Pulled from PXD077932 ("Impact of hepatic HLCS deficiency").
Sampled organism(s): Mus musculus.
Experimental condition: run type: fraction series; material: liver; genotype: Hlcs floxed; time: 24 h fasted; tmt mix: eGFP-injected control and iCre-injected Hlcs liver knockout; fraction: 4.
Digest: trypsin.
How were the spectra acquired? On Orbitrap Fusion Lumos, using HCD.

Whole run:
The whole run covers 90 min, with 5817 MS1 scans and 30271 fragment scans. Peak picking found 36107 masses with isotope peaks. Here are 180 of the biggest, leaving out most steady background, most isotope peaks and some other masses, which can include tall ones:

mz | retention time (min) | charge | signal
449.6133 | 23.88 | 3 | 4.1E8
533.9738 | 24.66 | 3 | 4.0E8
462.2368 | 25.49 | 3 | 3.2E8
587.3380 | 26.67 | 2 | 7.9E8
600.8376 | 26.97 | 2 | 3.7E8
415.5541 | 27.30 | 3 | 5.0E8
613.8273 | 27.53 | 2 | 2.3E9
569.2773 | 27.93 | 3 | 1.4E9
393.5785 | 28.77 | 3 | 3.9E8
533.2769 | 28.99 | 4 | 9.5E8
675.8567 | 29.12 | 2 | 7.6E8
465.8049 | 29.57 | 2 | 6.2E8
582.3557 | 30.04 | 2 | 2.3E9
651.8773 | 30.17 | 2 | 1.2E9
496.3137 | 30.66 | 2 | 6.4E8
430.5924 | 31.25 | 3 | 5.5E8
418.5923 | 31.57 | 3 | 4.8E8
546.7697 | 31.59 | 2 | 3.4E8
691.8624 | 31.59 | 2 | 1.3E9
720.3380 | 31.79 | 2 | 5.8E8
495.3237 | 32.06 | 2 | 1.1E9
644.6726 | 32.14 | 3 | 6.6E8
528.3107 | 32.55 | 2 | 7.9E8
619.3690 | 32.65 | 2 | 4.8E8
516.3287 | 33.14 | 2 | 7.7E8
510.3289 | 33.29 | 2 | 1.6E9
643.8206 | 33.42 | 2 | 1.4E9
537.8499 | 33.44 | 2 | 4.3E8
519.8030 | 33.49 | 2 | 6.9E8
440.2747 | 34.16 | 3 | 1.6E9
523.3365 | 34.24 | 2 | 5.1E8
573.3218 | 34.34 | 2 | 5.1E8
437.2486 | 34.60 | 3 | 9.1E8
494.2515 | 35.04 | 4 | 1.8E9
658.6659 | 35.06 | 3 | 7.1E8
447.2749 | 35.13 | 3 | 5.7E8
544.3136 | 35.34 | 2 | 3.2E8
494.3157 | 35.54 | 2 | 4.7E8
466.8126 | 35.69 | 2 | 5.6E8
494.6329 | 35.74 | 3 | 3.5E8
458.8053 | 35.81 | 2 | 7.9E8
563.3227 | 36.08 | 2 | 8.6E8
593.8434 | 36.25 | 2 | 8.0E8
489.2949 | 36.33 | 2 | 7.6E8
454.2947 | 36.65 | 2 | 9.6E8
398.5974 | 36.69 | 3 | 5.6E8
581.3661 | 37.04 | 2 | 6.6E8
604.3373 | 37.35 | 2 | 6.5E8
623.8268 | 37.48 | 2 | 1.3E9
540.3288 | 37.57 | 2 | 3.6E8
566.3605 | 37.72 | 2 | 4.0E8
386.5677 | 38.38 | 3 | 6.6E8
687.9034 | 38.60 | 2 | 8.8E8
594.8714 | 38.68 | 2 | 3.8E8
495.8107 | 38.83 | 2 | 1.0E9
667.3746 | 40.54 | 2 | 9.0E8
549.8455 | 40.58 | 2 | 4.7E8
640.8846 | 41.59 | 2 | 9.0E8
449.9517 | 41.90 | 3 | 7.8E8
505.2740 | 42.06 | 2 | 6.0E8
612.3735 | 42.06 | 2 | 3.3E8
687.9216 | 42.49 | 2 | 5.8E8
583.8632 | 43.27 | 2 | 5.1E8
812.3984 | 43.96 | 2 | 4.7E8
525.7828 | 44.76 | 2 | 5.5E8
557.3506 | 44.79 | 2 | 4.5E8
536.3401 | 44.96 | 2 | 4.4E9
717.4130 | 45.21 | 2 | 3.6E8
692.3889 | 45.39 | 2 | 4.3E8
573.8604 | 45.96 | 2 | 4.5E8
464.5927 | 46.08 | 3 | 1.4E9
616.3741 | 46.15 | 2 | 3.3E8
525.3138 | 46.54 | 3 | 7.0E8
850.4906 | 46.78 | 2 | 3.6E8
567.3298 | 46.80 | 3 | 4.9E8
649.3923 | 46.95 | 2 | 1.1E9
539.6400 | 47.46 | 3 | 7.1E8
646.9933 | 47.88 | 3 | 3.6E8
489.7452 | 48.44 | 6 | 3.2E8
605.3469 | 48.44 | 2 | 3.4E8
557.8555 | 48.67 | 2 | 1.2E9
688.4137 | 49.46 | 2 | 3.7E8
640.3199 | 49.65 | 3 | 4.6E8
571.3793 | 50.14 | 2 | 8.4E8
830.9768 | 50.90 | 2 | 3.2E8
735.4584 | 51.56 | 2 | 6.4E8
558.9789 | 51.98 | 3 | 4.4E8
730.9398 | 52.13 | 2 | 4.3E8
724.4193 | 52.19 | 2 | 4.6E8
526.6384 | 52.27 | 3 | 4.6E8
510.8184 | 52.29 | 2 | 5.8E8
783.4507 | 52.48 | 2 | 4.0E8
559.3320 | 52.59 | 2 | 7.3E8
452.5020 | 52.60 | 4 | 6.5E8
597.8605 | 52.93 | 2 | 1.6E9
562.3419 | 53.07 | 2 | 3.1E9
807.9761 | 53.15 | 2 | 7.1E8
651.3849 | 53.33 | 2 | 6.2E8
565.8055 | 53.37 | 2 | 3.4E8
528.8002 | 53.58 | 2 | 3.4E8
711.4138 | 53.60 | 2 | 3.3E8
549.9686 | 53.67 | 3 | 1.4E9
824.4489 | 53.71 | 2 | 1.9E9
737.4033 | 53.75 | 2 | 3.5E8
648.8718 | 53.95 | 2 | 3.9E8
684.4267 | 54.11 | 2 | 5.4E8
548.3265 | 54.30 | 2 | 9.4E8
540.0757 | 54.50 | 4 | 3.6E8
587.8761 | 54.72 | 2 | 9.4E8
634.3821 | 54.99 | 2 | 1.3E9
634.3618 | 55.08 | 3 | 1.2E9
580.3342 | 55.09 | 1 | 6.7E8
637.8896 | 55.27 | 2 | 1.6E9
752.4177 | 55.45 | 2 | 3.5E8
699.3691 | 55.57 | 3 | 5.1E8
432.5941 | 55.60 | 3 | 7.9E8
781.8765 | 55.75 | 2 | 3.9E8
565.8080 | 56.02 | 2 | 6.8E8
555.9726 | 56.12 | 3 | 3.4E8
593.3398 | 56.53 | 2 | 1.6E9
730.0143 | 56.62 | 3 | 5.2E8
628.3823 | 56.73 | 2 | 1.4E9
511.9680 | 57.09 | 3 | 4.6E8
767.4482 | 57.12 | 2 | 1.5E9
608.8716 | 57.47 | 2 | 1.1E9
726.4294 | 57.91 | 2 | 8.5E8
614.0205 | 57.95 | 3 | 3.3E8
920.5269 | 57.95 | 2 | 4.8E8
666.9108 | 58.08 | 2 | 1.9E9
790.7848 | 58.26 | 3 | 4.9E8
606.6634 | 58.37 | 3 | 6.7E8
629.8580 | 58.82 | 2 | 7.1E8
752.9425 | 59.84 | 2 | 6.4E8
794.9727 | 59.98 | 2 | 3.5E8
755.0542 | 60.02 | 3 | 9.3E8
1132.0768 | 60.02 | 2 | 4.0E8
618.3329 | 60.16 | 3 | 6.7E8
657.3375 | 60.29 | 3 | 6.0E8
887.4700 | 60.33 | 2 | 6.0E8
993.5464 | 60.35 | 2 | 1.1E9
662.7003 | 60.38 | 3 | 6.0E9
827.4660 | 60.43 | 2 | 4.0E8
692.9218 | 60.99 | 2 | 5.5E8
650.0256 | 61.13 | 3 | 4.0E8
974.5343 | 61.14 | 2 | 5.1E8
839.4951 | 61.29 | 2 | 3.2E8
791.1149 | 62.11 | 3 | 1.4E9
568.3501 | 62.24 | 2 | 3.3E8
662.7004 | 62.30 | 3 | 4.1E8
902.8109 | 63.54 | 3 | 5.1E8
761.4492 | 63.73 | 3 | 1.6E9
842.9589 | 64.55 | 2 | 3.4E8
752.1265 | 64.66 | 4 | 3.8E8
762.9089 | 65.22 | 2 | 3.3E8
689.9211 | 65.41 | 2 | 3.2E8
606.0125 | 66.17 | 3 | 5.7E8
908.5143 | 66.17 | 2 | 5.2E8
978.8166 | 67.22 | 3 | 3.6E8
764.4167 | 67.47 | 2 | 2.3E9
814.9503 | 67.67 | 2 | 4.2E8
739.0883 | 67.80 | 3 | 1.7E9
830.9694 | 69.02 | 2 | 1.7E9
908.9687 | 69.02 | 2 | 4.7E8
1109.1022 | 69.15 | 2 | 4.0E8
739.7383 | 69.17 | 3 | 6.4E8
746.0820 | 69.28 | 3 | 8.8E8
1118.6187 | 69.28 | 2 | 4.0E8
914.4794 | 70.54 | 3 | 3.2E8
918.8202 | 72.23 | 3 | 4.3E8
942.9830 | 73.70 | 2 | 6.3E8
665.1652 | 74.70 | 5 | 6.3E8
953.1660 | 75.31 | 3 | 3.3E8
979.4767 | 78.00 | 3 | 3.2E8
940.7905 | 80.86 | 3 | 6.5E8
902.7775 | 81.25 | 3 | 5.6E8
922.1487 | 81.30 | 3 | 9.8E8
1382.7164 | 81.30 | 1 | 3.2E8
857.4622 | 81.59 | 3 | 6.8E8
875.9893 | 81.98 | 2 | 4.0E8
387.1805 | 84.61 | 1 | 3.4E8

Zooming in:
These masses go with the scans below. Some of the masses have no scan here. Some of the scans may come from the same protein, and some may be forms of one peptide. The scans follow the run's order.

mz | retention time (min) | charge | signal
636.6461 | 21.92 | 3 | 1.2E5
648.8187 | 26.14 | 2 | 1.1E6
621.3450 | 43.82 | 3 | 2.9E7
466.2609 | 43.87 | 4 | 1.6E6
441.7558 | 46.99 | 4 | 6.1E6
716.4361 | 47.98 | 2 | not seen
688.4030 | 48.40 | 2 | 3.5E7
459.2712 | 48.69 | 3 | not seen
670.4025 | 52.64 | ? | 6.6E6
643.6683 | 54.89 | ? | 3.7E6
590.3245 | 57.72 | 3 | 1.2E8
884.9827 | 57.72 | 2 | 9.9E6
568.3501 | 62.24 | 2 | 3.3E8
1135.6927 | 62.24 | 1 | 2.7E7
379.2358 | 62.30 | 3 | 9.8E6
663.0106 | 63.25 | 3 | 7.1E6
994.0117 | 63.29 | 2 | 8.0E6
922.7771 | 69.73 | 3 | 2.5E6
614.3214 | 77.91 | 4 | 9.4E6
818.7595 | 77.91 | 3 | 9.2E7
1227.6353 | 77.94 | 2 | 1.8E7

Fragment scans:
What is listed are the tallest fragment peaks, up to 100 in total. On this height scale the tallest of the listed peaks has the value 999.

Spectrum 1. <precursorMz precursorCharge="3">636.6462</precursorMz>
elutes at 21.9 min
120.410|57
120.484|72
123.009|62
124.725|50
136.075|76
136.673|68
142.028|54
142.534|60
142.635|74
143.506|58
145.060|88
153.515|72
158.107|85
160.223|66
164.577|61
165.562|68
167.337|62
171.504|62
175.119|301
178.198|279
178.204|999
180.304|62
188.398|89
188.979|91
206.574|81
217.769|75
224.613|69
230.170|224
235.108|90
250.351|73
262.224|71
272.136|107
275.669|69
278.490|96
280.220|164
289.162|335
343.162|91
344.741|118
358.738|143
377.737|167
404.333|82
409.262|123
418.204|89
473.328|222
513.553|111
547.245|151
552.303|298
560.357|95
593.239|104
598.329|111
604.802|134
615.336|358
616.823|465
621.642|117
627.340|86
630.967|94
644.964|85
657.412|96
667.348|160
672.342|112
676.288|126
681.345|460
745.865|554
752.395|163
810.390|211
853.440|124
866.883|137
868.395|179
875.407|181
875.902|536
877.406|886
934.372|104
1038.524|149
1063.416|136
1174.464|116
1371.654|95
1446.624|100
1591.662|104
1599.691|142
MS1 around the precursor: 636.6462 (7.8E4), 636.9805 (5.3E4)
Marked peaks:
  175.119 y1 +R
  289.162 y2 +N
  418.204 y3 +E
  547.245 y4 +E
  676.288 y5 +E
  934.372 y7 +EE
  1063.416 y8 +E
  358.738 b2²⁺ +[+229.1629]-K[+229.1629]E
  552.303 b5²⁺ +EEE
  616.823 b6²⁺ +E
  681.345 b7²⁺ +E
  745.865 b8²⁺ +E
  810.390 b9²⁺ +E
  272.136 y2-NH3
  672.342 b7-H2O²⁺
  630.967 prec-NH3³⁺
  230.170 tag ion
Leading candidate: [+229.1629]-K[+229.1629]EEEEEEEENR
Conf.: 0.99
Source protein: Protein FAM177A1 (Fam177a1, Q8BR63)

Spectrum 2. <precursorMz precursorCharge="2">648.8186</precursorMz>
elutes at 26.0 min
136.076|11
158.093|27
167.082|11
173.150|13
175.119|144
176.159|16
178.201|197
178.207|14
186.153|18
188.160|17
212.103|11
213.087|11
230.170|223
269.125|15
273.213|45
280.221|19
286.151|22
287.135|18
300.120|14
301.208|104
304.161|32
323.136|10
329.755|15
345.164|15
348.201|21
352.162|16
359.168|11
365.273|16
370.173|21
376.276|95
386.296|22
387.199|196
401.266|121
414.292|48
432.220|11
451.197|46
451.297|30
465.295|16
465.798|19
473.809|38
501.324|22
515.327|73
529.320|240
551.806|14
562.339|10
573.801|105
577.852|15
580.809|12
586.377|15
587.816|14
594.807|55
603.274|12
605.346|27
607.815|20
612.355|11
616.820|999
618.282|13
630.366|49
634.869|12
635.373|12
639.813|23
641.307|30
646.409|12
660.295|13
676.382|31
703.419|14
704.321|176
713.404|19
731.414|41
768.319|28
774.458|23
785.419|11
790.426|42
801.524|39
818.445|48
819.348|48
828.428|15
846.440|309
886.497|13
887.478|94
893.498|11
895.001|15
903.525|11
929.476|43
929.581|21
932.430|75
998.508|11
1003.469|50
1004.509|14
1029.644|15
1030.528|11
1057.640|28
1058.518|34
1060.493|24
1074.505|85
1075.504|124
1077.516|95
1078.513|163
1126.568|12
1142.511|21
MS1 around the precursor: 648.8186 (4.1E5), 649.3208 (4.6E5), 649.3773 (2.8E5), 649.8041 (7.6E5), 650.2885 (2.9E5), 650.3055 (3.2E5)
Marked peaks:
  175.119 y1 +R
  304.161 y2 +E
  451.197 y3 +M[+15.9949]
  768.319 y6 +TTD
  301.208 b1 +[+229.1629]-A
  414.292 b2 +L
  529.320 b3 +D
  630.366 b4 +T
  731.414 b5 +T
  846.440 b6 +D
  158.093 y1-NH3
  286.151 y2-H2O
  287.135 y2-NH3
  387.199 y3-CH4SO
  603.274 y5-CH4SO
  704.321 y6-CH4SO
  819.348 y7-CH4SO
  932.430 y8-CH4SO
  612.355 b4-H2O
  713.404 b5-H2O
  828.428 b6-H2O
  929.476 b7-CH4SO
  1058.518 b8-CH4SO
  273.213 a1
  386.296 a2
  501.324 a3
  703.419 a5
  818.445 a6
  616.820 prec-CH4SO²⁺
  639.813 prec-H2O²⁺
  230.170 tag ion
Leading candidate: [+229.1629]-ALDTTDM[+15.9949]ER
Conf.: 0.99
Source protein: Transcription elongation factor SPT6 (Supt6h, Q62383)

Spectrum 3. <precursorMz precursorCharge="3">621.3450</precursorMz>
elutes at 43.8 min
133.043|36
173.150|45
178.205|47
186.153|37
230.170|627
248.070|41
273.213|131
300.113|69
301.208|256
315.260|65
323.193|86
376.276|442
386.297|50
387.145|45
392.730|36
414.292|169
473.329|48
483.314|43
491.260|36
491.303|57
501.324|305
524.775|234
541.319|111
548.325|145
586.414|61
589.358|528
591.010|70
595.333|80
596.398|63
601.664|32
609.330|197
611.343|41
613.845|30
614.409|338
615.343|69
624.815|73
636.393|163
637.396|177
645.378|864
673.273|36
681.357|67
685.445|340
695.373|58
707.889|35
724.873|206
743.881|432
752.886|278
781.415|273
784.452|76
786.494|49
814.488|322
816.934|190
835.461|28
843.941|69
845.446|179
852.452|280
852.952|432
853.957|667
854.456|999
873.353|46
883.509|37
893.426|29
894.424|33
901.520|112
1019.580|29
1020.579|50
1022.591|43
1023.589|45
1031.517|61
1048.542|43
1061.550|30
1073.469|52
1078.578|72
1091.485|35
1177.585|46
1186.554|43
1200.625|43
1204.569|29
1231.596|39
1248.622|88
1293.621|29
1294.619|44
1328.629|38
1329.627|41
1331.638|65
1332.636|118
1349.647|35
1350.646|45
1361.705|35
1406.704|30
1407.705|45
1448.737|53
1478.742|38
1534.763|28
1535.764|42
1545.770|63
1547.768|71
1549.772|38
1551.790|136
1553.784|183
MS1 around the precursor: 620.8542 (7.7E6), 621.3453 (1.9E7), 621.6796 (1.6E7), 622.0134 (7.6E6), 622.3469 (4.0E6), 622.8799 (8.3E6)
Marked peaks:
  376.276 y1 +K[+229.1629]
  491.303 y2 +D
  548.325 y3 +G
  645.378 y4 +P
  323.193 y4²⁺
  1048.542 y7 +SC[+57.0215]R
  524.775 y7²⁺
  1177.585 y8 +E
  1248.622 y9 +A
  624.815 y9²⁺
  1361.705 y10 +I
  681.357 y10²⁺
  1448.737 y11 +S
  724.873 y11²⁺
  781.415 y12²⁺ +L
  301.208 b1 +[+229.1629]-A
  414.292 b2 +L
  501.324 b3 +S
  614.409 b4 +I
  685.445 b5 +A
  814.488 b6 +E
  901.520 b7 +S
  1061.550 b8 +C[+57.0215]
  609.330 b9²⁺ +R
  743.881 b12²⁺ +PGD
  784.452 y5-NH3
  392.730 y5-NH3²⁺
  1031.517 y7-NH3
  1231.596 y9-NH3
  483.314 b3-H2O
  596.398 b4-H2O
  883.509 b7-H2O
  1200.625 b9-NH3
  273.213 a1
  386.297 a2
  473.329 a3
  586.414 a4
  786.494 a6
  615.343 prec-H2O³⁺
  248.070 SC[+57.0215] internal
  133.043 imm. C(cam)
  230.170 tag ion
Leading candidate: [+229.1629]-ALSIAESC[+57.0215]RPGDK[+229.1629]
Conf.: 0.99
Source protein: Succinate dehydrogenase [ubiquinone] flavoprotein subunit, mitochondrial (Sdha, Q8K2B3)

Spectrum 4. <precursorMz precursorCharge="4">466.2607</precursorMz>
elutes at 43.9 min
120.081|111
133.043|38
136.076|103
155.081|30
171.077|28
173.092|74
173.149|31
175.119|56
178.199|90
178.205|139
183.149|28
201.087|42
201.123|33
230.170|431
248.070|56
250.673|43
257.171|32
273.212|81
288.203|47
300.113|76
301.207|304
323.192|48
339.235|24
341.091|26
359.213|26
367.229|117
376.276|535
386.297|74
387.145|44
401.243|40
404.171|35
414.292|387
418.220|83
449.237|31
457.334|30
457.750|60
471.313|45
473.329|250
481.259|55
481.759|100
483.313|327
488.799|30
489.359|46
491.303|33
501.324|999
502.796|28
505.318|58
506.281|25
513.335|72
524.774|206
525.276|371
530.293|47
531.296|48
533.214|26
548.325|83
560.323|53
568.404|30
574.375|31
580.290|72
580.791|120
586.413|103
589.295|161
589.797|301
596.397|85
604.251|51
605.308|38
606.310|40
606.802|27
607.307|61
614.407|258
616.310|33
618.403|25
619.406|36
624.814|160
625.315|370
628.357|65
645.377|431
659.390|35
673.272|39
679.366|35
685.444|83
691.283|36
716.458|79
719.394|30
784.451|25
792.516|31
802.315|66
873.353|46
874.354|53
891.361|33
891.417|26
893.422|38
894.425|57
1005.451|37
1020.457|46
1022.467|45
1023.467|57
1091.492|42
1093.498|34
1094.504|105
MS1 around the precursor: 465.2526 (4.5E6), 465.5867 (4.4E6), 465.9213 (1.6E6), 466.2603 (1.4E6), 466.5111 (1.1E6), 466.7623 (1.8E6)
Same neutral mass as scan 3, at another charge and at about the same time. Shared peaks include that scan's b5, y1, y2, y3, y4, y4²⁺, y7²⁺ and y9²⁺.
Marked peaks:
  376.276 y1 +K[+229.1629]
  491.303 y2 +D
  548.325 y3 +G
  645.377 y4 +P
  323.192 y4²⁺
  401.243 y5²⁺ +R
  481.259 y6²⁺ +C[+57.0215]
  524.774 y7²⁺ +S
  589.295 y8²⁺ +E
  624.814 y9²⁺ +A
  301.207 b1 +[+229.1629]-A
  414.292 b2 +L
  501.324 b3 +S
  614.407 b4 +I
  685.444 b5 +A
  531.296 y3-NH3
  628.357 y4-NH3
  784.451 y5-NH3
  580.290 y8-H2O²⁺
  483.313 b3-H2O
  596.397 b4-H2O
  273.212 a1
  386.297 a2
  473.329 a3
  586.413 a4
  155.081 PG internal
  173.092 AE-CO internal
  201.087 AE internal
  201.123 LS internal
  248.070 SC[+57.0215] internal
  404.171 SC[+57.0215]R internal
  533.214 ESC[+57.0215]R internal
  133.043 imm. C(cam)
  230.170 tag ion
Leading candidate: [+229.1629]-ALSIAESC[+57.0215]RPGDK[+229.1629]
Conf.: 0.99
Source protein: Succinate dehydrogenase [ubiquinone] flavoprotein subunit, mitochondrial (Sdha, Q8K2B3)

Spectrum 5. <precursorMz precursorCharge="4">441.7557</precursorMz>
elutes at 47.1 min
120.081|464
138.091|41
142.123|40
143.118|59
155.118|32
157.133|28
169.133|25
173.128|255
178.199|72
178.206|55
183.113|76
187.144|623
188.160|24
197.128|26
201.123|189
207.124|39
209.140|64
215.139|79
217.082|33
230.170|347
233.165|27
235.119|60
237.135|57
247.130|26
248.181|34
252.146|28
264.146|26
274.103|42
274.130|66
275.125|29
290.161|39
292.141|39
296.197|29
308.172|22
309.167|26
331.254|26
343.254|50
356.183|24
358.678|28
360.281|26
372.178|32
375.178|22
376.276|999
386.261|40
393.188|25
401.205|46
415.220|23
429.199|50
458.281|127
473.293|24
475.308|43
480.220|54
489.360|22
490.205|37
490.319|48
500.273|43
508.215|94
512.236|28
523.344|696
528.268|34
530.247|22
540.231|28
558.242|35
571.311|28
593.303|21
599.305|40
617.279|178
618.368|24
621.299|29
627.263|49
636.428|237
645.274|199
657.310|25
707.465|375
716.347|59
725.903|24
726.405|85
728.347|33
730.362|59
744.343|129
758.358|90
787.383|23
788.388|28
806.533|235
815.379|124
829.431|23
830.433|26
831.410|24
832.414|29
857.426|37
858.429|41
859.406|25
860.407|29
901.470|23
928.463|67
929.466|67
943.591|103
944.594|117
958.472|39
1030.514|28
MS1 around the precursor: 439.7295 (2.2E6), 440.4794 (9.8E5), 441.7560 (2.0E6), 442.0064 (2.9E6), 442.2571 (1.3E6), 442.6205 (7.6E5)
Marked peaks:
  376.276 y1 +K[+229.1629]
  523.344 y2 +F
  636.428 y3 +L
  707.465 y4 +A
  806.533 y5 +V
  943.591 y6 +H
  725.903 y11²⁺
  201.123 b2 +VT
  958.472 b9
  183.113 b2-H2O
  296.197 b3-H2O
  173.128 a2
  187.144 TL-CO internal
  197.128 TL-H2O internal
  207.124 PH-CO internal
  209.140 HV-CO internal
  215.139 TL internal
  217.082 SE internal
  235.119 PH internal
  237.135 HV internal
  247.130 HH-CO internal
  274.103 SEG internal
  275.125 HH internal
  292.141 GPH internal
  308.172 HVA internal
  372.178 PHH internal
  429.199 GPHH internal
  120.081 imm. F
  230.170 tag ion
  944.594 y6 isotope
Leading candidate: VTLSEGPHHVALFK[+229.1629]
Conf.: 0.99
Source protein: Dynamin-like GTPase OPA1, mitochondrial (Opa1, P58281)

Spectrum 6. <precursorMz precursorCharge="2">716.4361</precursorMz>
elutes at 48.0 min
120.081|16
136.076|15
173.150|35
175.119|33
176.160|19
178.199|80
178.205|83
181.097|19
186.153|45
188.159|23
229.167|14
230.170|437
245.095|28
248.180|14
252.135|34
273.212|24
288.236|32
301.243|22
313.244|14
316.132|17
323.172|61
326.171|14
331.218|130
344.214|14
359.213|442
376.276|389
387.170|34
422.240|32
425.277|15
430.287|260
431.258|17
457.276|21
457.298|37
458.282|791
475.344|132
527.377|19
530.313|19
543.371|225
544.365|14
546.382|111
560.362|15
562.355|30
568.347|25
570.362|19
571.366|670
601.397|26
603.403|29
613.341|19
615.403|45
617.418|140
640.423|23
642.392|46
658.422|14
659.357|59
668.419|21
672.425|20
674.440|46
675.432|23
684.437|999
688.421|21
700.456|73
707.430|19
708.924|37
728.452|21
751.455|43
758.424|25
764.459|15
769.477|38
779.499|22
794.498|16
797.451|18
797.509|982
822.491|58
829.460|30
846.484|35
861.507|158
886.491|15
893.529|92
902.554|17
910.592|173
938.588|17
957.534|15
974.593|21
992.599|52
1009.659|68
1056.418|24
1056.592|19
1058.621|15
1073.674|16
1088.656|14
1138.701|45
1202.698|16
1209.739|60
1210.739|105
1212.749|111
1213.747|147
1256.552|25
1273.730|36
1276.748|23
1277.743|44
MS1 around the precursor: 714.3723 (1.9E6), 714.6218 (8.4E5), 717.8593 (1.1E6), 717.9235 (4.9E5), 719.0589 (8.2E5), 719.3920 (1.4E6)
Marked peaks:
  376.276 y1 +K[+229.1629]
  475.344 y2 +V
  546.382 y3 +A
  617.418 y4 +A
  764.459 y5 +M[+15.9949]
  861.507 y6 +P
  431.258 y6²⁺
  974.593 y7 +I
  359.213 b1 +[+229.1629]-E
  458.282 b2 +V
  571.366 b3 +I
  668.419 b4 +P
  886.491 b6 +M[+15.9949]A
  957.534 b7 +A
  1056.592 b8 +V
  700.456 y5-CH4SO
  797.509 y6-CH4SO
  910.592 y7-CH4SO
  1009.659 y8-CH4SO
  751.455 b5-CH4SO
  797.451 b5-H2O
  822.491 b6-CH4SO
  893.529 b7-CH4SO
  992.599 b8-CH4SO
  331.218 a1
  430.287 a2
  543.371 a3
  640.423 a4
  684.437 prec-CH4SO²⁺
  707.430 prec-H2O²⁺
  245.095 PM[+15.9949] internal
  316.132 PM[+15.9949]A internal
  387.170 PM[+15.9949]AA internal
  230.170 tag ion
Leading candidate: [+229.1629]-EVIPM[+15.9949]AAVK[+229.1629]
Conf.: 0.99
Source protein: Bcl-2-like protein 1 (Bcl2l1, Q64373)

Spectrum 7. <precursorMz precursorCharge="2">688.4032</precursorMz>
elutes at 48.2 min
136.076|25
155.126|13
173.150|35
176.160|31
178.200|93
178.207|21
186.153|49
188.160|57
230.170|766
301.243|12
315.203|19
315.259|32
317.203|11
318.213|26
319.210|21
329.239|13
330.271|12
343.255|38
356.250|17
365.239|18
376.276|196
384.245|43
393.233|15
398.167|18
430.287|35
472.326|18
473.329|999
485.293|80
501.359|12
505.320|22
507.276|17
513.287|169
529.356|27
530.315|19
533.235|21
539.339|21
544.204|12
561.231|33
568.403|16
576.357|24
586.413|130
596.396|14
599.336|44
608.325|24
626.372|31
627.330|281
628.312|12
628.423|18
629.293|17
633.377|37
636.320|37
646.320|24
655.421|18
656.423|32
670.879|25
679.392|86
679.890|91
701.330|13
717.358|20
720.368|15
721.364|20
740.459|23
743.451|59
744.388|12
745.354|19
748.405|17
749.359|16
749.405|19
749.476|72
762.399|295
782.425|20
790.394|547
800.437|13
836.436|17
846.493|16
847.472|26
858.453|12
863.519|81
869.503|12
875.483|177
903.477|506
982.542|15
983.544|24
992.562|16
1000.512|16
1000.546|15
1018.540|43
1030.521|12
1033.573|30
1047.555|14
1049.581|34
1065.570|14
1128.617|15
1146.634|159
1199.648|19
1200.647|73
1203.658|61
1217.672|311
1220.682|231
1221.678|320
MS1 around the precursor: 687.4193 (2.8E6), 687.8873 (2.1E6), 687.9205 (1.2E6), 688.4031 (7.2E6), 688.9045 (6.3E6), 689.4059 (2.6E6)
Marked peaks:
  376.276 y1 +K[+229.1629]
  473.329 y2 +P
  586.413 y3 +L
  749.476 y4 +Y
  863.519 y5 +N
  992.562 y6 +E
  1049.581 y7 +G
  384.245 b2 +[+229.1629]-PG
  513.287 b3 +E
  627.330 b4 +N
  790.394 b5 +Y
  903.477 b6 +L
  568.403 y3-H2O
  846.493 y5-NH3
  356.250 a2
  485.293 a3
  599.336 a4
  762.399 a5
  875.483 a6
  679.392 prec-H2O²⁺
  679.890 prec-NH3²⁺
  136.076 imm. Y
  230.170 tag ion
Leading candidate: [+229.1629]-PGENYLPK[+229.1629]
Conf.: 0.90

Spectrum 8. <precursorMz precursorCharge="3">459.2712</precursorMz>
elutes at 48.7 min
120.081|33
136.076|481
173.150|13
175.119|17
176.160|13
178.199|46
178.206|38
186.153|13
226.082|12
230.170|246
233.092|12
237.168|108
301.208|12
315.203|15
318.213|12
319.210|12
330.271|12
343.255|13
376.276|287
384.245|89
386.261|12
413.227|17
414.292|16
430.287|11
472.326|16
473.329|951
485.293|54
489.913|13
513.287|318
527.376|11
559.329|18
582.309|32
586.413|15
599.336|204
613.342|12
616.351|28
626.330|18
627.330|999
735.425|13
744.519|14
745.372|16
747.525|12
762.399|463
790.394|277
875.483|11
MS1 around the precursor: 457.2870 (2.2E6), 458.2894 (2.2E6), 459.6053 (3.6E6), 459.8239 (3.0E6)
Same neutral mass as scan 7, in a different charge state. Recurring here: that scan's b2, b3, b4, b5, y1, y2 and y3.
Marked peaks:
  376.276 y1 +K[+229.1629]
  473.329 y2 +P
  237.168 y2²⁺
  586.413 y3 +L
  384.245 b2 +[+229.1629]-PG
  513.287 b3 +E
  627.330 b4 +N
  790.394 b5 +Y
  485.293 a3
  599.336 a4
  762.399 a5
  136.076 imm. Y
  230.170 tag ion
Leading candidate: [+229.1629]-PGENYLPK[+229.1629]
Conf.: 0.85

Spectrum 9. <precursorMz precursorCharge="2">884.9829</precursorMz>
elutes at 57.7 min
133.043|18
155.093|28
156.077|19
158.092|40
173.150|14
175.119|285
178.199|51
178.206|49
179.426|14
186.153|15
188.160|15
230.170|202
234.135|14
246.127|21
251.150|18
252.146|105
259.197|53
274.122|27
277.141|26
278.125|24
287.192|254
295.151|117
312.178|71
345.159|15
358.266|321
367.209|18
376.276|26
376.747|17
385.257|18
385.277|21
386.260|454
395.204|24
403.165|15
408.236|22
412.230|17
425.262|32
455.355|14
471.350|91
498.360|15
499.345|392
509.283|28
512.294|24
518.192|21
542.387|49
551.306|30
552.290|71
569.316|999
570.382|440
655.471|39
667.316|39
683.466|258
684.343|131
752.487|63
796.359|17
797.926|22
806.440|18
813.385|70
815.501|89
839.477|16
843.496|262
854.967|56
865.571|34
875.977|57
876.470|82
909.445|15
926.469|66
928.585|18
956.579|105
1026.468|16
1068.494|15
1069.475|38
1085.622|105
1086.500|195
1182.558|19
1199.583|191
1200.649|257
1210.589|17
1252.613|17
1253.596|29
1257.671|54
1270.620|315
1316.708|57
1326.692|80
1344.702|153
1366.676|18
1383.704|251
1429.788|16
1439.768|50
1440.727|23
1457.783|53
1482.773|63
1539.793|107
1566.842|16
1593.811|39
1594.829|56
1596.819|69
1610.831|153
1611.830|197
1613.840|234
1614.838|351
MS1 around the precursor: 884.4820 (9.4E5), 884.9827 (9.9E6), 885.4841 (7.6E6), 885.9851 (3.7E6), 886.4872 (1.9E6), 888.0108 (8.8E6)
Marked peaks:
  175.119 y1 +R
  312.178 y2 +H
  425.262 y3 +I
  512.294 y4 +S
  569.316 y5 +G
  684.343 y6 +D
  813.385 y7 +E
  926.469 y8 +I
  1086.500 y9 +C[+57.0215]
  1199.583 y10 +L
  1270.620 y11 +A
  1383.704 y12 +I
  1482.773 y13 +V
  287.192 b1 +[+229.1629]-G
  386.260 b2 +V
  499.345 b3 +I
  570.382 b4 +A
  683.466 b5 +L
  843.496 b6 +C[+57.0215]
  956.579 b7 +I
  1085.622 b8 +E
  1200.649 b9 +D
  1257.671 b10 +G
  1344.702 b11 +S
  1457.783 b12 +I
  797.926 b13²⁺ +H
  158.092 y1-NH3
  295.151 y2-NH3
  408.236 y3-NH3
  551.306 y5-H2O
  552.290 y5-NH3
  667.316 y6-NH3
  796.359 y7-NH3
  909.445 y8-NH3
  1068.494 y9-H2O
  1069.475 y9-NH3
  1182.558 y10-NH3
  1252.613 y11-H2O
  1253.596 y11-NH3
  1366.676 y12-NH3
  1326.692 b11-H2O
  1439.768 b12-H2O
  259.197 a1
  358.266 a2
  471.350 a3
  542.387 a4
  655.471 a5
  815.501 a6
  928.585 a7
  1316.708 a11
  1429.788 a12
  875.977 prec-H2O²⁺
  876.470 prec-NH3²⁺
  246.127 LC[+57.0215]-CO internal
  251.150 IH internal
  274.122 LC[+57.0215] internal
  345.159 ALC[+57.0215] internal
  395.204 GSIH internal
  403.165 C[+57.0215]IE internal
  518.192 C[+57.0215]IED internal
  133.043 imm. C(cam)
  230.170 tag ion
Leading candidate: [+229.1629]-GVIALC[+57.0215]IEDGSIHR
Conf.: 0.99
Source protein: Succinate dehydrogenase [ubiquinone] flavoprotein subunit, mitochondrial (Sdha, Q8K2B3)

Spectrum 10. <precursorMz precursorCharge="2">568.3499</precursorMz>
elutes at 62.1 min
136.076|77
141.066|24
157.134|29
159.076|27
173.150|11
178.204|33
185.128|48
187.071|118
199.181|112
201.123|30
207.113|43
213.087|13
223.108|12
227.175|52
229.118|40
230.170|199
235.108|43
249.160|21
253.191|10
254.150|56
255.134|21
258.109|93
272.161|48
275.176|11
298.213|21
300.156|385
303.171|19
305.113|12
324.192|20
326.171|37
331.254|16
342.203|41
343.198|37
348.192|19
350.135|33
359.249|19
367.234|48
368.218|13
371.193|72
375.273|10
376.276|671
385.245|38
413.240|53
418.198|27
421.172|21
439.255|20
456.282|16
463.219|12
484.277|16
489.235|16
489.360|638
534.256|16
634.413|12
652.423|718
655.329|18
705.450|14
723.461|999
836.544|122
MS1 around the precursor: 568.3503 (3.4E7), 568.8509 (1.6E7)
Marked peaks:
  376.276 y1 +K[+229.1629]
  489.360 y2 +L
  652.423 y3 +Y
  723.461 y4 +A
  836.544 y5 +I
  187.071 b2 +AD
  300.156 b3 +L
  413.240 b4 +I
  484.277 b5 +A
  359.249 y1-NH3
  634.413 y3-H2O
  705.450 y4-H2O
  159.076 a2
  272.161 a3
  385.245 a4
  456.282 a5
  157.134 IA-CO internal
  185.128 IA internal
  199.181 LI-CO internal
  201.123 DL-CO internal
  207.113 AY-CO internal
  227.175 LI internal
  229.118 DL internal
  235.108 AY internal
  298.213 LIA internal
  342.203 DLI internal
  348.192 IAY internal
  136.076 imm. Y
  230.170 tag ion
Leading candidate: ADLIAYLK[+229.1629]
Conf.: 0.99
Source protein: Cytochrome c, somatic (Cycs, P62897)

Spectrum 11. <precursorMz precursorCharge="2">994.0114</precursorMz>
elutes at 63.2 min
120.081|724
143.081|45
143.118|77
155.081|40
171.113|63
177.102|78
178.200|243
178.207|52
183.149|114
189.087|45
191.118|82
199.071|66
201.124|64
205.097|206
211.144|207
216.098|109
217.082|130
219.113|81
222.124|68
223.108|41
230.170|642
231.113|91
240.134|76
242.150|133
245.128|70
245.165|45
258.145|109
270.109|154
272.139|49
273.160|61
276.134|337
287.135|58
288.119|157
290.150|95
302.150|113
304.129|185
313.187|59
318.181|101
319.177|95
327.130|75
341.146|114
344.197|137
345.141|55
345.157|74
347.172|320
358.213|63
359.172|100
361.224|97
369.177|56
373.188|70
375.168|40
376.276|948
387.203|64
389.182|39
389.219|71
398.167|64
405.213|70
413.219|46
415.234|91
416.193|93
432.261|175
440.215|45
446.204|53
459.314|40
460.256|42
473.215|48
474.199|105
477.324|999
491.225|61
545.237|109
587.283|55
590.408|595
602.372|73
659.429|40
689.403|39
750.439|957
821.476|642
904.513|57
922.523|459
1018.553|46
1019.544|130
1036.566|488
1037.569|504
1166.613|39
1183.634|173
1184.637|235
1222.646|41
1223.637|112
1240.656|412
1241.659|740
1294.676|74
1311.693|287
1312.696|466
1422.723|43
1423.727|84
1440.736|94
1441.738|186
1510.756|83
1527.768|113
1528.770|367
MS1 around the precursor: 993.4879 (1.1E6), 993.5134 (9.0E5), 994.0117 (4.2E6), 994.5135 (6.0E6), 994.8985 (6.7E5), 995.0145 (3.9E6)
Marked peaks:
  376.276 y1 +K[+229.1629]
  477.324 y2 +T
  590.408 y3 +L
  750.439 y4 +C[+57.0215]
  821.476 y5 +A
  922.523 y6 +T
  1036.566 y7 +N
  1183.634 y8 +F
  1240.656 y9 +G
  1311.693 y10 +A
  1440.736 y11 +E
  1527.768 y12 +S
  143.081 b2 +AA
  290.150 b3 +F
  347.172 b4 +G
  460.256 b5 +L
  459.314 y2-H2O
  904.513 y6-H2O
  1018.553 y7-H2O
  1019.544 y7-NH3
  1166.613 y8-NH3
  1222.646 y9-H2O
  1223.637 y9-NH3
  1294.676 y10-NH3
  1422.723 y11-H2O
  272.139 b3-H2O
  319.177 a4
  432.261 a5
  143.118 GL-CO internal
  171.113 GL internal
  177.102 FG-CO internal
  189.087 SE-CO internal
  191.118 AF-CO internal
  199.071 SE-H2O internal
  201.124 LS internal
  205.097 FG internal
  216.098 NT internal
  217.082 SE internal
  219.113 AF internal
  240.134 GLS-H2O internal
  258.145 GLS internal
  270.109 SEA-H2O internal
  276.134 AFG internal
  287.135 NTA internal
  288.119 SEA internal
  318.181 FGL internal
  345.141 SEAG internal
  345.157 AC[+57.0215]L internal
  375.168 C[+57.0215]LT internal
  389.219 AFGL internal
  405.213 FGLS internal
  446.204 TAC[+57.0215]L internal
  120.081 imm. F
  230.170 tag ion
  1037.569 y7 isotope
  1184.637 y8 isotope
Leading candidate: AAFGLSEAGFNTAC[+57.0215]LTK[+229.1629]
Conf.: 0.99
Source protein: Succinate dehydrogenase [ubiquinone] flavoprotein subunit, mitochondrial (Sdha, Q8K2B3)

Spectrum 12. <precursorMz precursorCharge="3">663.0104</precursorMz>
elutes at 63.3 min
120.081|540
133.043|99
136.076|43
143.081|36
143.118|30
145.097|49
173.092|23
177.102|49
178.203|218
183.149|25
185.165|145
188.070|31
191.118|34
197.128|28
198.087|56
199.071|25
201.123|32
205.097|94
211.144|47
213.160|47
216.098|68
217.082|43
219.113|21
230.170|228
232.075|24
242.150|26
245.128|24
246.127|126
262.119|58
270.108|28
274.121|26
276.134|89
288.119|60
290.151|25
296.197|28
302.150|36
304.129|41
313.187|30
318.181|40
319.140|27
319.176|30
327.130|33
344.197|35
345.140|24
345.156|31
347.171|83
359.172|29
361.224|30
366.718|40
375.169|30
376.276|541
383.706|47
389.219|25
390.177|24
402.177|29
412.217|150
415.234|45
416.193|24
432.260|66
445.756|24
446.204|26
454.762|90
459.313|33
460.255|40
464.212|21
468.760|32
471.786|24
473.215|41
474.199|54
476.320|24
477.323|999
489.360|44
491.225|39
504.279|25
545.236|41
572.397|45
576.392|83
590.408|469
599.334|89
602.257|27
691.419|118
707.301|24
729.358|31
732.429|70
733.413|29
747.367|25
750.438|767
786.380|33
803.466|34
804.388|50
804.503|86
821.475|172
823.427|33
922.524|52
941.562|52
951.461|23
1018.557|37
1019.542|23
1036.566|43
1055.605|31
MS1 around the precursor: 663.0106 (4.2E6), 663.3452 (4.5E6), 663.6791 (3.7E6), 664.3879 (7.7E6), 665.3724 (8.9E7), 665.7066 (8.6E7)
The same neutral mass as scan 11, at another charge and at about the same time. The peaks in common include that scan's b5, y1, y2, y3, y4, y5, y6 and y7.
Marked peaks:
  376.276 y1 +K[+229.1629]
  477.323 y2 +T
  590.408 y3 +L
  750.438 y4 +C[+57.0215]
  821.475 y5 +A
  922.524 y6 +T
  1036.566 y7 +N
  143.081 b2 +AA
  290.151 b3 +F
  347.171 b4 +G
  460.255 b5 +L
  747.367 b8 +SEA
  804.388 b9 +G
  951.461 b10 +F
  459.313 y2-H2O
  572.397 y3-H2O
  732.429 y4-H2O
  733.413 y4-NH3
  366.718 y4-H2O²⁺
  803.466 y5-H2O
  1018.557 y7-H2O
  1019.542 y7-NH3
  729.358 b8-H2O
  786.380 b9-H2O
  319.176 a4
  432.260 a5
  145.097 TA-CO internal
  173.092 TA internal
  177.102 FG-CO internal
  191.118 AF-CO internal
  198.087 NT-H2O internal
  199.071 SE-H2O internal
  201.123 LS internal
  205.097 FG internal
  216.098 NT internal
  217.082 SE internal
  219.113 AF internal
  232.075 AC[+57.0215] internal
  246.127 C[+57.0215]L-CO internal
  262.119 FN internal
  270.108 SEA-H2O internal
  274.121 C[+57.0215]L internal
  276.134 AFG internal
  288.119 SEA internal
  318.181 FGL internal
  319.140 GFN internal
  345.140 SEAG internal
  375.169 C[+57.0215]LT internal
  389.219 AFGL internal
  390.177 AGFN internal
  446.204 TAC[+57.0215]L internal
  120.081 imm. F
  133.043 imm. C(cam)
  230.170 tag ion
Leading candidate: AAFGLSEAGFNTAC[+57.0215]LTK[+229.1629]
Conf.: 0.99
Source protein: Succinate dehydrogenase [ubiquinone] flavoprotein subunit, mitochondrial (Sdha, Q8K2B3)

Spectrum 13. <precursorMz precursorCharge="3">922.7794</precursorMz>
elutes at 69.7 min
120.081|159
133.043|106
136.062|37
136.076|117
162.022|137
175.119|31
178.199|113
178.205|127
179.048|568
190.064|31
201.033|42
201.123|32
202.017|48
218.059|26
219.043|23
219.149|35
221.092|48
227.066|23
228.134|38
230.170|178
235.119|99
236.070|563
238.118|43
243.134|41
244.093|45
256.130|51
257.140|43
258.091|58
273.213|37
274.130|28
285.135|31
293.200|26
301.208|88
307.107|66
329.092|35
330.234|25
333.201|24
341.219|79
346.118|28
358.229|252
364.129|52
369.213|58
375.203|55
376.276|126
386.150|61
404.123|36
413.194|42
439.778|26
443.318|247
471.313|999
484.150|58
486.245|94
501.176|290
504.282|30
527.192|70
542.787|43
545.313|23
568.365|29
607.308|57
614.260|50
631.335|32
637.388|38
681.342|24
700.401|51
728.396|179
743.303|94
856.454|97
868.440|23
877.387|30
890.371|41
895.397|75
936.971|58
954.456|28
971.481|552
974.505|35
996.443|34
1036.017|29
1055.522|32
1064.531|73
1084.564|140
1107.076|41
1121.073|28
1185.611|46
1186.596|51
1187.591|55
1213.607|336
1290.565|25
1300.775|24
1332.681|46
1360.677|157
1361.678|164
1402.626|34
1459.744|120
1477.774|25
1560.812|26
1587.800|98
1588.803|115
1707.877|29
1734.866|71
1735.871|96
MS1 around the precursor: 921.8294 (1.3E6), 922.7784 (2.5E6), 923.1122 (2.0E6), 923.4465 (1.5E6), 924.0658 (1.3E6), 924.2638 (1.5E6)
Marked peaks:
  179.048 y1 +C[+57.0215]
  236.070 y2 +G
  307.107 y3 +A
  364.129 y4 +G
  527.192 y5 +Y
  895.397 y9
  301.208 b1 +[+229.1629]-A
  358.229 b2 +G
  471.313 b3 +L
  568.365 b4 +P
  728.396 b5 +C[+57.0215]
  856.454 b6 +Q
  971.481 b7 +D
  1084.564 b8 +L
  1213.607 b9 +E
  1360.677 b10 +F
  1459.744 b11 +V
  1587.800 b12 +Q
  1734.866 b13 +F
  218.059 y2-H2O
  346.118 y4-H2O
  877.387 y9-H2O
  1290.565 y12-NH3
  954.456 b7-NH3
  1055.522 b17-NH3²⁺
  273.213 a1
  330.234 a2
  443.318 a3
  700.401 a5
  1185.611 a9
  1332.681 a10
  221.092 YG internal
  228.134 VQ internal
  235.119 HP internal
  238.118 PTG-H2O internal
  243.134 LE internal
  244.093 QD internal
  256.130 PTG internal
  257.140 FH-CO internal
  258.091 PC[+57.0215] internal
  285.135 FH internal
  369.213 PTGI internal
  375.203 FVQ internal
  386.150 PC[+57.0215]Q internal
  404.123 C[+57.0215]QD internal
  413.194 QFH internal
  501.176 PC[+57.0215]QD internal
  614.260 PC[+57.0215]QDL internal
  743.303 PC[+57.0215]QDLE internal
  120.081 imm. F
  133.043 imm. C(cam)
  136.076 imm. Y
  230.170 tag ion
  1361.678 b10 isotope
  1588.803 b12 isotope
  1735.871 b13 isotope
Leading candidate: [+229.1629]-AGLPC[+57.0215]QDLEFVQFHPTGIYGAGC[+57.0215]
Conf.: 0.99
Source protein: Succinate dehydrogenase [ubiquinone] flavoprotein subunit, mitochondrial (Sdha, Q8K2B3)

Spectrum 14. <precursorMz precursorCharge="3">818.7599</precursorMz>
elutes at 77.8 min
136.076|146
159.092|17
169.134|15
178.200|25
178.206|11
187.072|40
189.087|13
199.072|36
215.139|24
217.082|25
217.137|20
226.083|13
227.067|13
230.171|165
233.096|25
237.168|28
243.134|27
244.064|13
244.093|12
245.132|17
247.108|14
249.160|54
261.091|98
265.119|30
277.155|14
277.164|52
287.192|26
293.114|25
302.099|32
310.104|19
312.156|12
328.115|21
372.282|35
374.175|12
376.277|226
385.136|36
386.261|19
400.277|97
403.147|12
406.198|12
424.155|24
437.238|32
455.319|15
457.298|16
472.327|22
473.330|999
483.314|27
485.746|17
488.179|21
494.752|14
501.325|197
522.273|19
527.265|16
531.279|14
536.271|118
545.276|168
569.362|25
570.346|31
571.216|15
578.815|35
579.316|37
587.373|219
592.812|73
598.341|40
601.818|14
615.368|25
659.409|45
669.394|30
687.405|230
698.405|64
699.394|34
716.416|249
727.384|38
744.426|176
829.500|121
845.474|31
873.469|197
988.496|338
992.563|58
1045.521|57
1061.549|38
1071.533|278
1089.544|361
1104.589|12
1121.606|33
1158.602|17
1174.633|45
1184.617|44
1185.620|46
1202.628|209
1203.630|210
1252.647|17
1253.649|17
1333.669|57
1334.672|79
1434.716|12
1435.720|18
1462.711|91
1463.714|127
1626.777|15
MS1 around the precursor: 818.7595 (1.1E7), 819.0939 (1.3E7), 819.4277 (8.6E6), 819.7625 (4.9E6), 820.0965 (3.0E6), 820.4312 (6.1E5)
Marked peaks:
  376.277 y1 +K[+229.1629]
  473.330 y2 +P
  237.168 y2²⁺
  587.373 y3 +N
  716.416 y4 +E
  829.500 y5 +L
  992.563 y6 +Y
  1121.606 y7 +E
  1252.647 y8 +M
  287.192 b1 +[+229.1629]-G
  400.277 b2 +I
  501.325 b3 +T
  687.405 b4 +W
  744.426 b5 +G
  873.469 b6 +E
  988.496 b7 +D
  1089.544 b8 +T
  1202.628 b9 +L
  1333.669 b10 +M
  1462.711 b11 +E
  455.319 y2-H2O
  569.362 y3-H2O
  570.346 y3-NH3
  698.405 y4-H2O
  699.394 y4-NH3
  1104.589 y7-NH3
  483.314 b3-H2O
  669.394 b4-H2O
  1071.533 b8-H2O
  1184.617 b9-H2O
  372.282 a2
  659.409 a4
  845.474 a6
  1061.549 a8
  1174.633 a9
  1434.716 a11
  187.072 GE internal
  189.087 DT-CO internal
  199.072 DT-H2O internal
  215.139 IT internal
  217.082 DT internal
  217.137 LM-CO internal
  226.083 EN-H2O internal
  233.096 ME-CO internal
  243.134 LE internal
  244.093 EN internal
  245.132 LM internal
  249.160 YL-CO internal
  261.091 ME internal
  265.119 EY-CO internal
  277.155 YL internal
  293.114 EY internal
  302.099 GED internal
  374.175 LME internal
  403.147 GEDT internal
  406.198 EYL internal
  424.155 MEY internal
  488.179 WGED internal
  136.076 imm. Y
  159.092 imm. W
  230.171 tag ion
  1185.620 b9-H2O isotope
  1203.630 b9 isotope
  1253.649 y8 isotope
  1334.672 b10 isotope
  1435.720 a11 isotope
  1463.714 b11 isotope
Leading candidate: [+229.1629]-GITWGEDTLMEYLENPK[+229.1629]
Conf.: 0.99
Source protein: Cytochrome c, somatic (Cycs, P62897)

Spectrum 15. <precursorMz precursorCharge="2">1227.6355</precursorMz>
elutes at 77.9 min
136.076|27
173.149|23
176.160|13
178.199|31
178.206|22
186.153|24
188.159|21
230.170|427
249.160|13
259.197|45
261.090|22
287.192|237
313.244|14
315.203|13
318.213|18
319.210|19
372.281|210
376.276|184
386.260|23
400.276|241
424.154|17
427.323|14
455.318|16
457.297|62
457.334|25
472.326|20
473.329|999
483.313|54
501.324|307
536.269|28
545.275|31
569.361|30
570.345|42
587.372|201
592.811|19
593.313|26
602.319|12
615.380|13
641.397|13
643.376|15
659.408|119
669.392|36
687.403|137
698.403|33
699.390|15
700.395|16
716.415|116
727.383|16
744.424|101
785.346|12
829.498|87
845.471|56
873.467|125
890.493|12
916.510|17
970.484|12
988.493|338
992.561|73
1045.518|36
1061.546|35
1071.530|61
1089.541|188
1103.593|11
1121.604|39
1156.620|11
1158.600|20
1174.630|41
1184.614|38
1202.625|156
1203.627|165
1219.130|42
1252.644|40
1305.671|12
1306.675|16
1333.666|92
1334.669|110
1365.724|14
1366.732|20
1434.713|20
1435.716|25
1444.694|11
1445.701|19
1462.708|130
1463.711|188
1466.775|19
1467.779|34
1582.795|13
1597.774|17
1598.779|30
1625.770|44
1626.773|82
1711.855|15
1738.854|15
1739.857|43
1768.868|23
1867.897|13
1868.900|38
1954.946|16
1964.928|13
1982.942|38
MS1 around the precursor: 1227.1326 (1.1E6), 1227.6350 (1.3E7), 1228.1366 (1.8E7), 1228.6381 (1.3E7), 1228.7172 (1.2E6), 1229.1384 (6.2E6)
The same neutral mass as scan 14, in a different charge state and at about the same time. Shared peaks include scan 14's y1, y2, y3, y4, y5, y6, y7 and y8.
Marked peaks:
  376.276 y1 +K[+229.1629]
  473.329 y2 +P
  587.372 y3 +N
  716.415 y4 +E
  829.498 y5 +L
  992.561 y6 +Y
  1121.604 y7 +E
  1252.644 y8 +M
  1365.724 y9 +L
  1466.775 y10 +T
  287.192 b1 +[+229.1629]-G
  400.276 b2 +I
  501.324 b3 +T
  687.403 b4 +W
  744.424 b5 +G
  873.467 b6 +E
  988.493 b7 +D
  1089.541 b8 +T
  1202.625 b9 +L
  1333.666 b10 +M
  1462.708 b11 +E
  1625.770 b12 +Y
  1738.854 b13 +L
  1867.897 b14 +E
  455.318 y2-H2O
  569.361 y3-H2O
  570.345 y3-NH3
  698.403 y4-H2O
  699.390 y4-NH3
  1103.593 y7-H2O
  483.313 b3-H2O
  669.392 b4-H2O
  970.484 b7-H2O
  1071.530 b8-H2O
  1184.614 b9-H2O
  1444.694 b11-H2O
  1964.928 b15-NH3
  259.197 a1
  372.281 a2
  659.408 a4
  845.471 a6
  1061.546 a8
  1174.630 a9
  1305.671 a10
  1434.713 a11
  1597.774 a12
  1219.130 prec-NH3²⁺
  261.090 ME internal
  424.154 MEY internal
  136.076 imm. Y
  230.170 tag ion
  1203.627 b9 isotope
  1306.675 a10 isotope
  1334.669 b10 isotope
  1366.732 y9 isotope
  1435.716 a11 isotope
  1445.701 b11-H2O isotope
  1463.711 b11 isotope
  1467.779 y10 isotope
  1598.779 a12 isotope
  1626.773 b12 isotope
Leading candidate: [+229.1629]-GITWGEDTLMEYLENPK[+229.1629]
Conf.: 0.99
Source protein: Cytochrome c, somatic (Cycs, P62897)

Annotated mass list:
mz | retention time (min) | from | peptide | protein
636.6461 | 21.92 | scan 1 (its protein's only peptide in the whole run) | [+229.1629]-K[+229.1629]EEEEEEEENR | Fam177a1 (rests on one peptide)
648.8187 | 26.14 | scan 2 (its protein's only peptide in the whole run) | [+229.1629]-ALDTTDM[+15.9949]ER | Supt6h (rests on one peptide)
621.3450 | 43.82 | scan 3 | [+229.1629]-ALSIAESC[+57.0215]RPGDK[+229.1629] | Sdha
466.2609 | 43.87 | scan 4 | [+229.1629]-ALSIAESC[+57.0215]RPGDK[+229.1629] | Sdha
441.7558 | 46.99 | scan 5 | VTLSEGPHHVALFK[+229.1629] | Opa1
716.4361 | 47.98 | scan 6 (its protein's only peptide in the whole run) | [+229.1629]-EVIPM[+15.9949]AAVK[+229.1629] | Bcl2l1 (rests on one peptide)
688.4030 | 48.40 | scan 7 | [+229.1629]-PGENYLPK[+229.1629] | -
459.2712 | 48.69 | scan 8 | [+229.1629]-PGENYLPK[+229.1629] | -
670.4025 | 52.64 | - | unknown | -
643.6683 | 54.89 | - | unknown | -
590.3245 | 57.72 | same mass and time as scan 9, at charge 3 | [+229.1629]-GVIALC[+57.0215]IEDGSIHR | Sdha
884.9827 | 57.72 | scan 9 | [+229.1629]-GVIALC[+57.0215]IEDGSIHR | Sdha
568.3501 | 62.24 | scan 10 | ADLIAYLK[+229.1629] | Cycs
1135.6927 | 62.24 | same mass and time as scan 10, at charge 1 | ADLIAYLK[+229.1629] | Cycs
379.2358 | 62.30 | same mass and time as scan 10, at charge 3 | ADLIAYLK[+229.1629] | Cycs
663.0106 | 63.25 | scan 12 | AAFGLSEAGFNTAC[+57.0215]LTK[+229.1629] | Sdha
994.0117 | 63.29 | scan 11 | AAFGLSEAGFNTAC[+57.0215]LTK[+229.1629] | Sdha
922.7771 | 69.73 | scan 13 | [+229.1629]-AGLPC[+57.0215]QDLEFVQFHPTGIYGAGC[+57.0215] | Sdha
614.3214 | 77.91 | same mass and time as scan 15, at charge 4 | [+229.1629]-GITWGEDTLMEYLENPK[+229.1629] | Cycs
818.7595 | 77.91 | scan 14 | [+229.1629]-GITWGEDTLMEYLENPK[+229.1629] | Cycs
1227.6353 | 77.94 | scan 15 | [+229.1629]-GITWGEDTLMEYLENPK[+229.1629] | Cycs

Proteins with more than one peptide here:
- Scans 3, 4, 9, 11, 12 and 13: 4 peptides of Succinate dehydrogenase [ubiquinone] flavoprotein subunit, mitochondrial (Sdha, Q8K2B3). These scans cover residues 76-92, 233-246, 283-305 and 468-480 of its 664 residues.
- Scans 10, 14 and 15: 2 peptides of Cytochrome c, somatic (Cycs, P62897). These scans cover residues 57-73 and 93-100 of its 105 residues.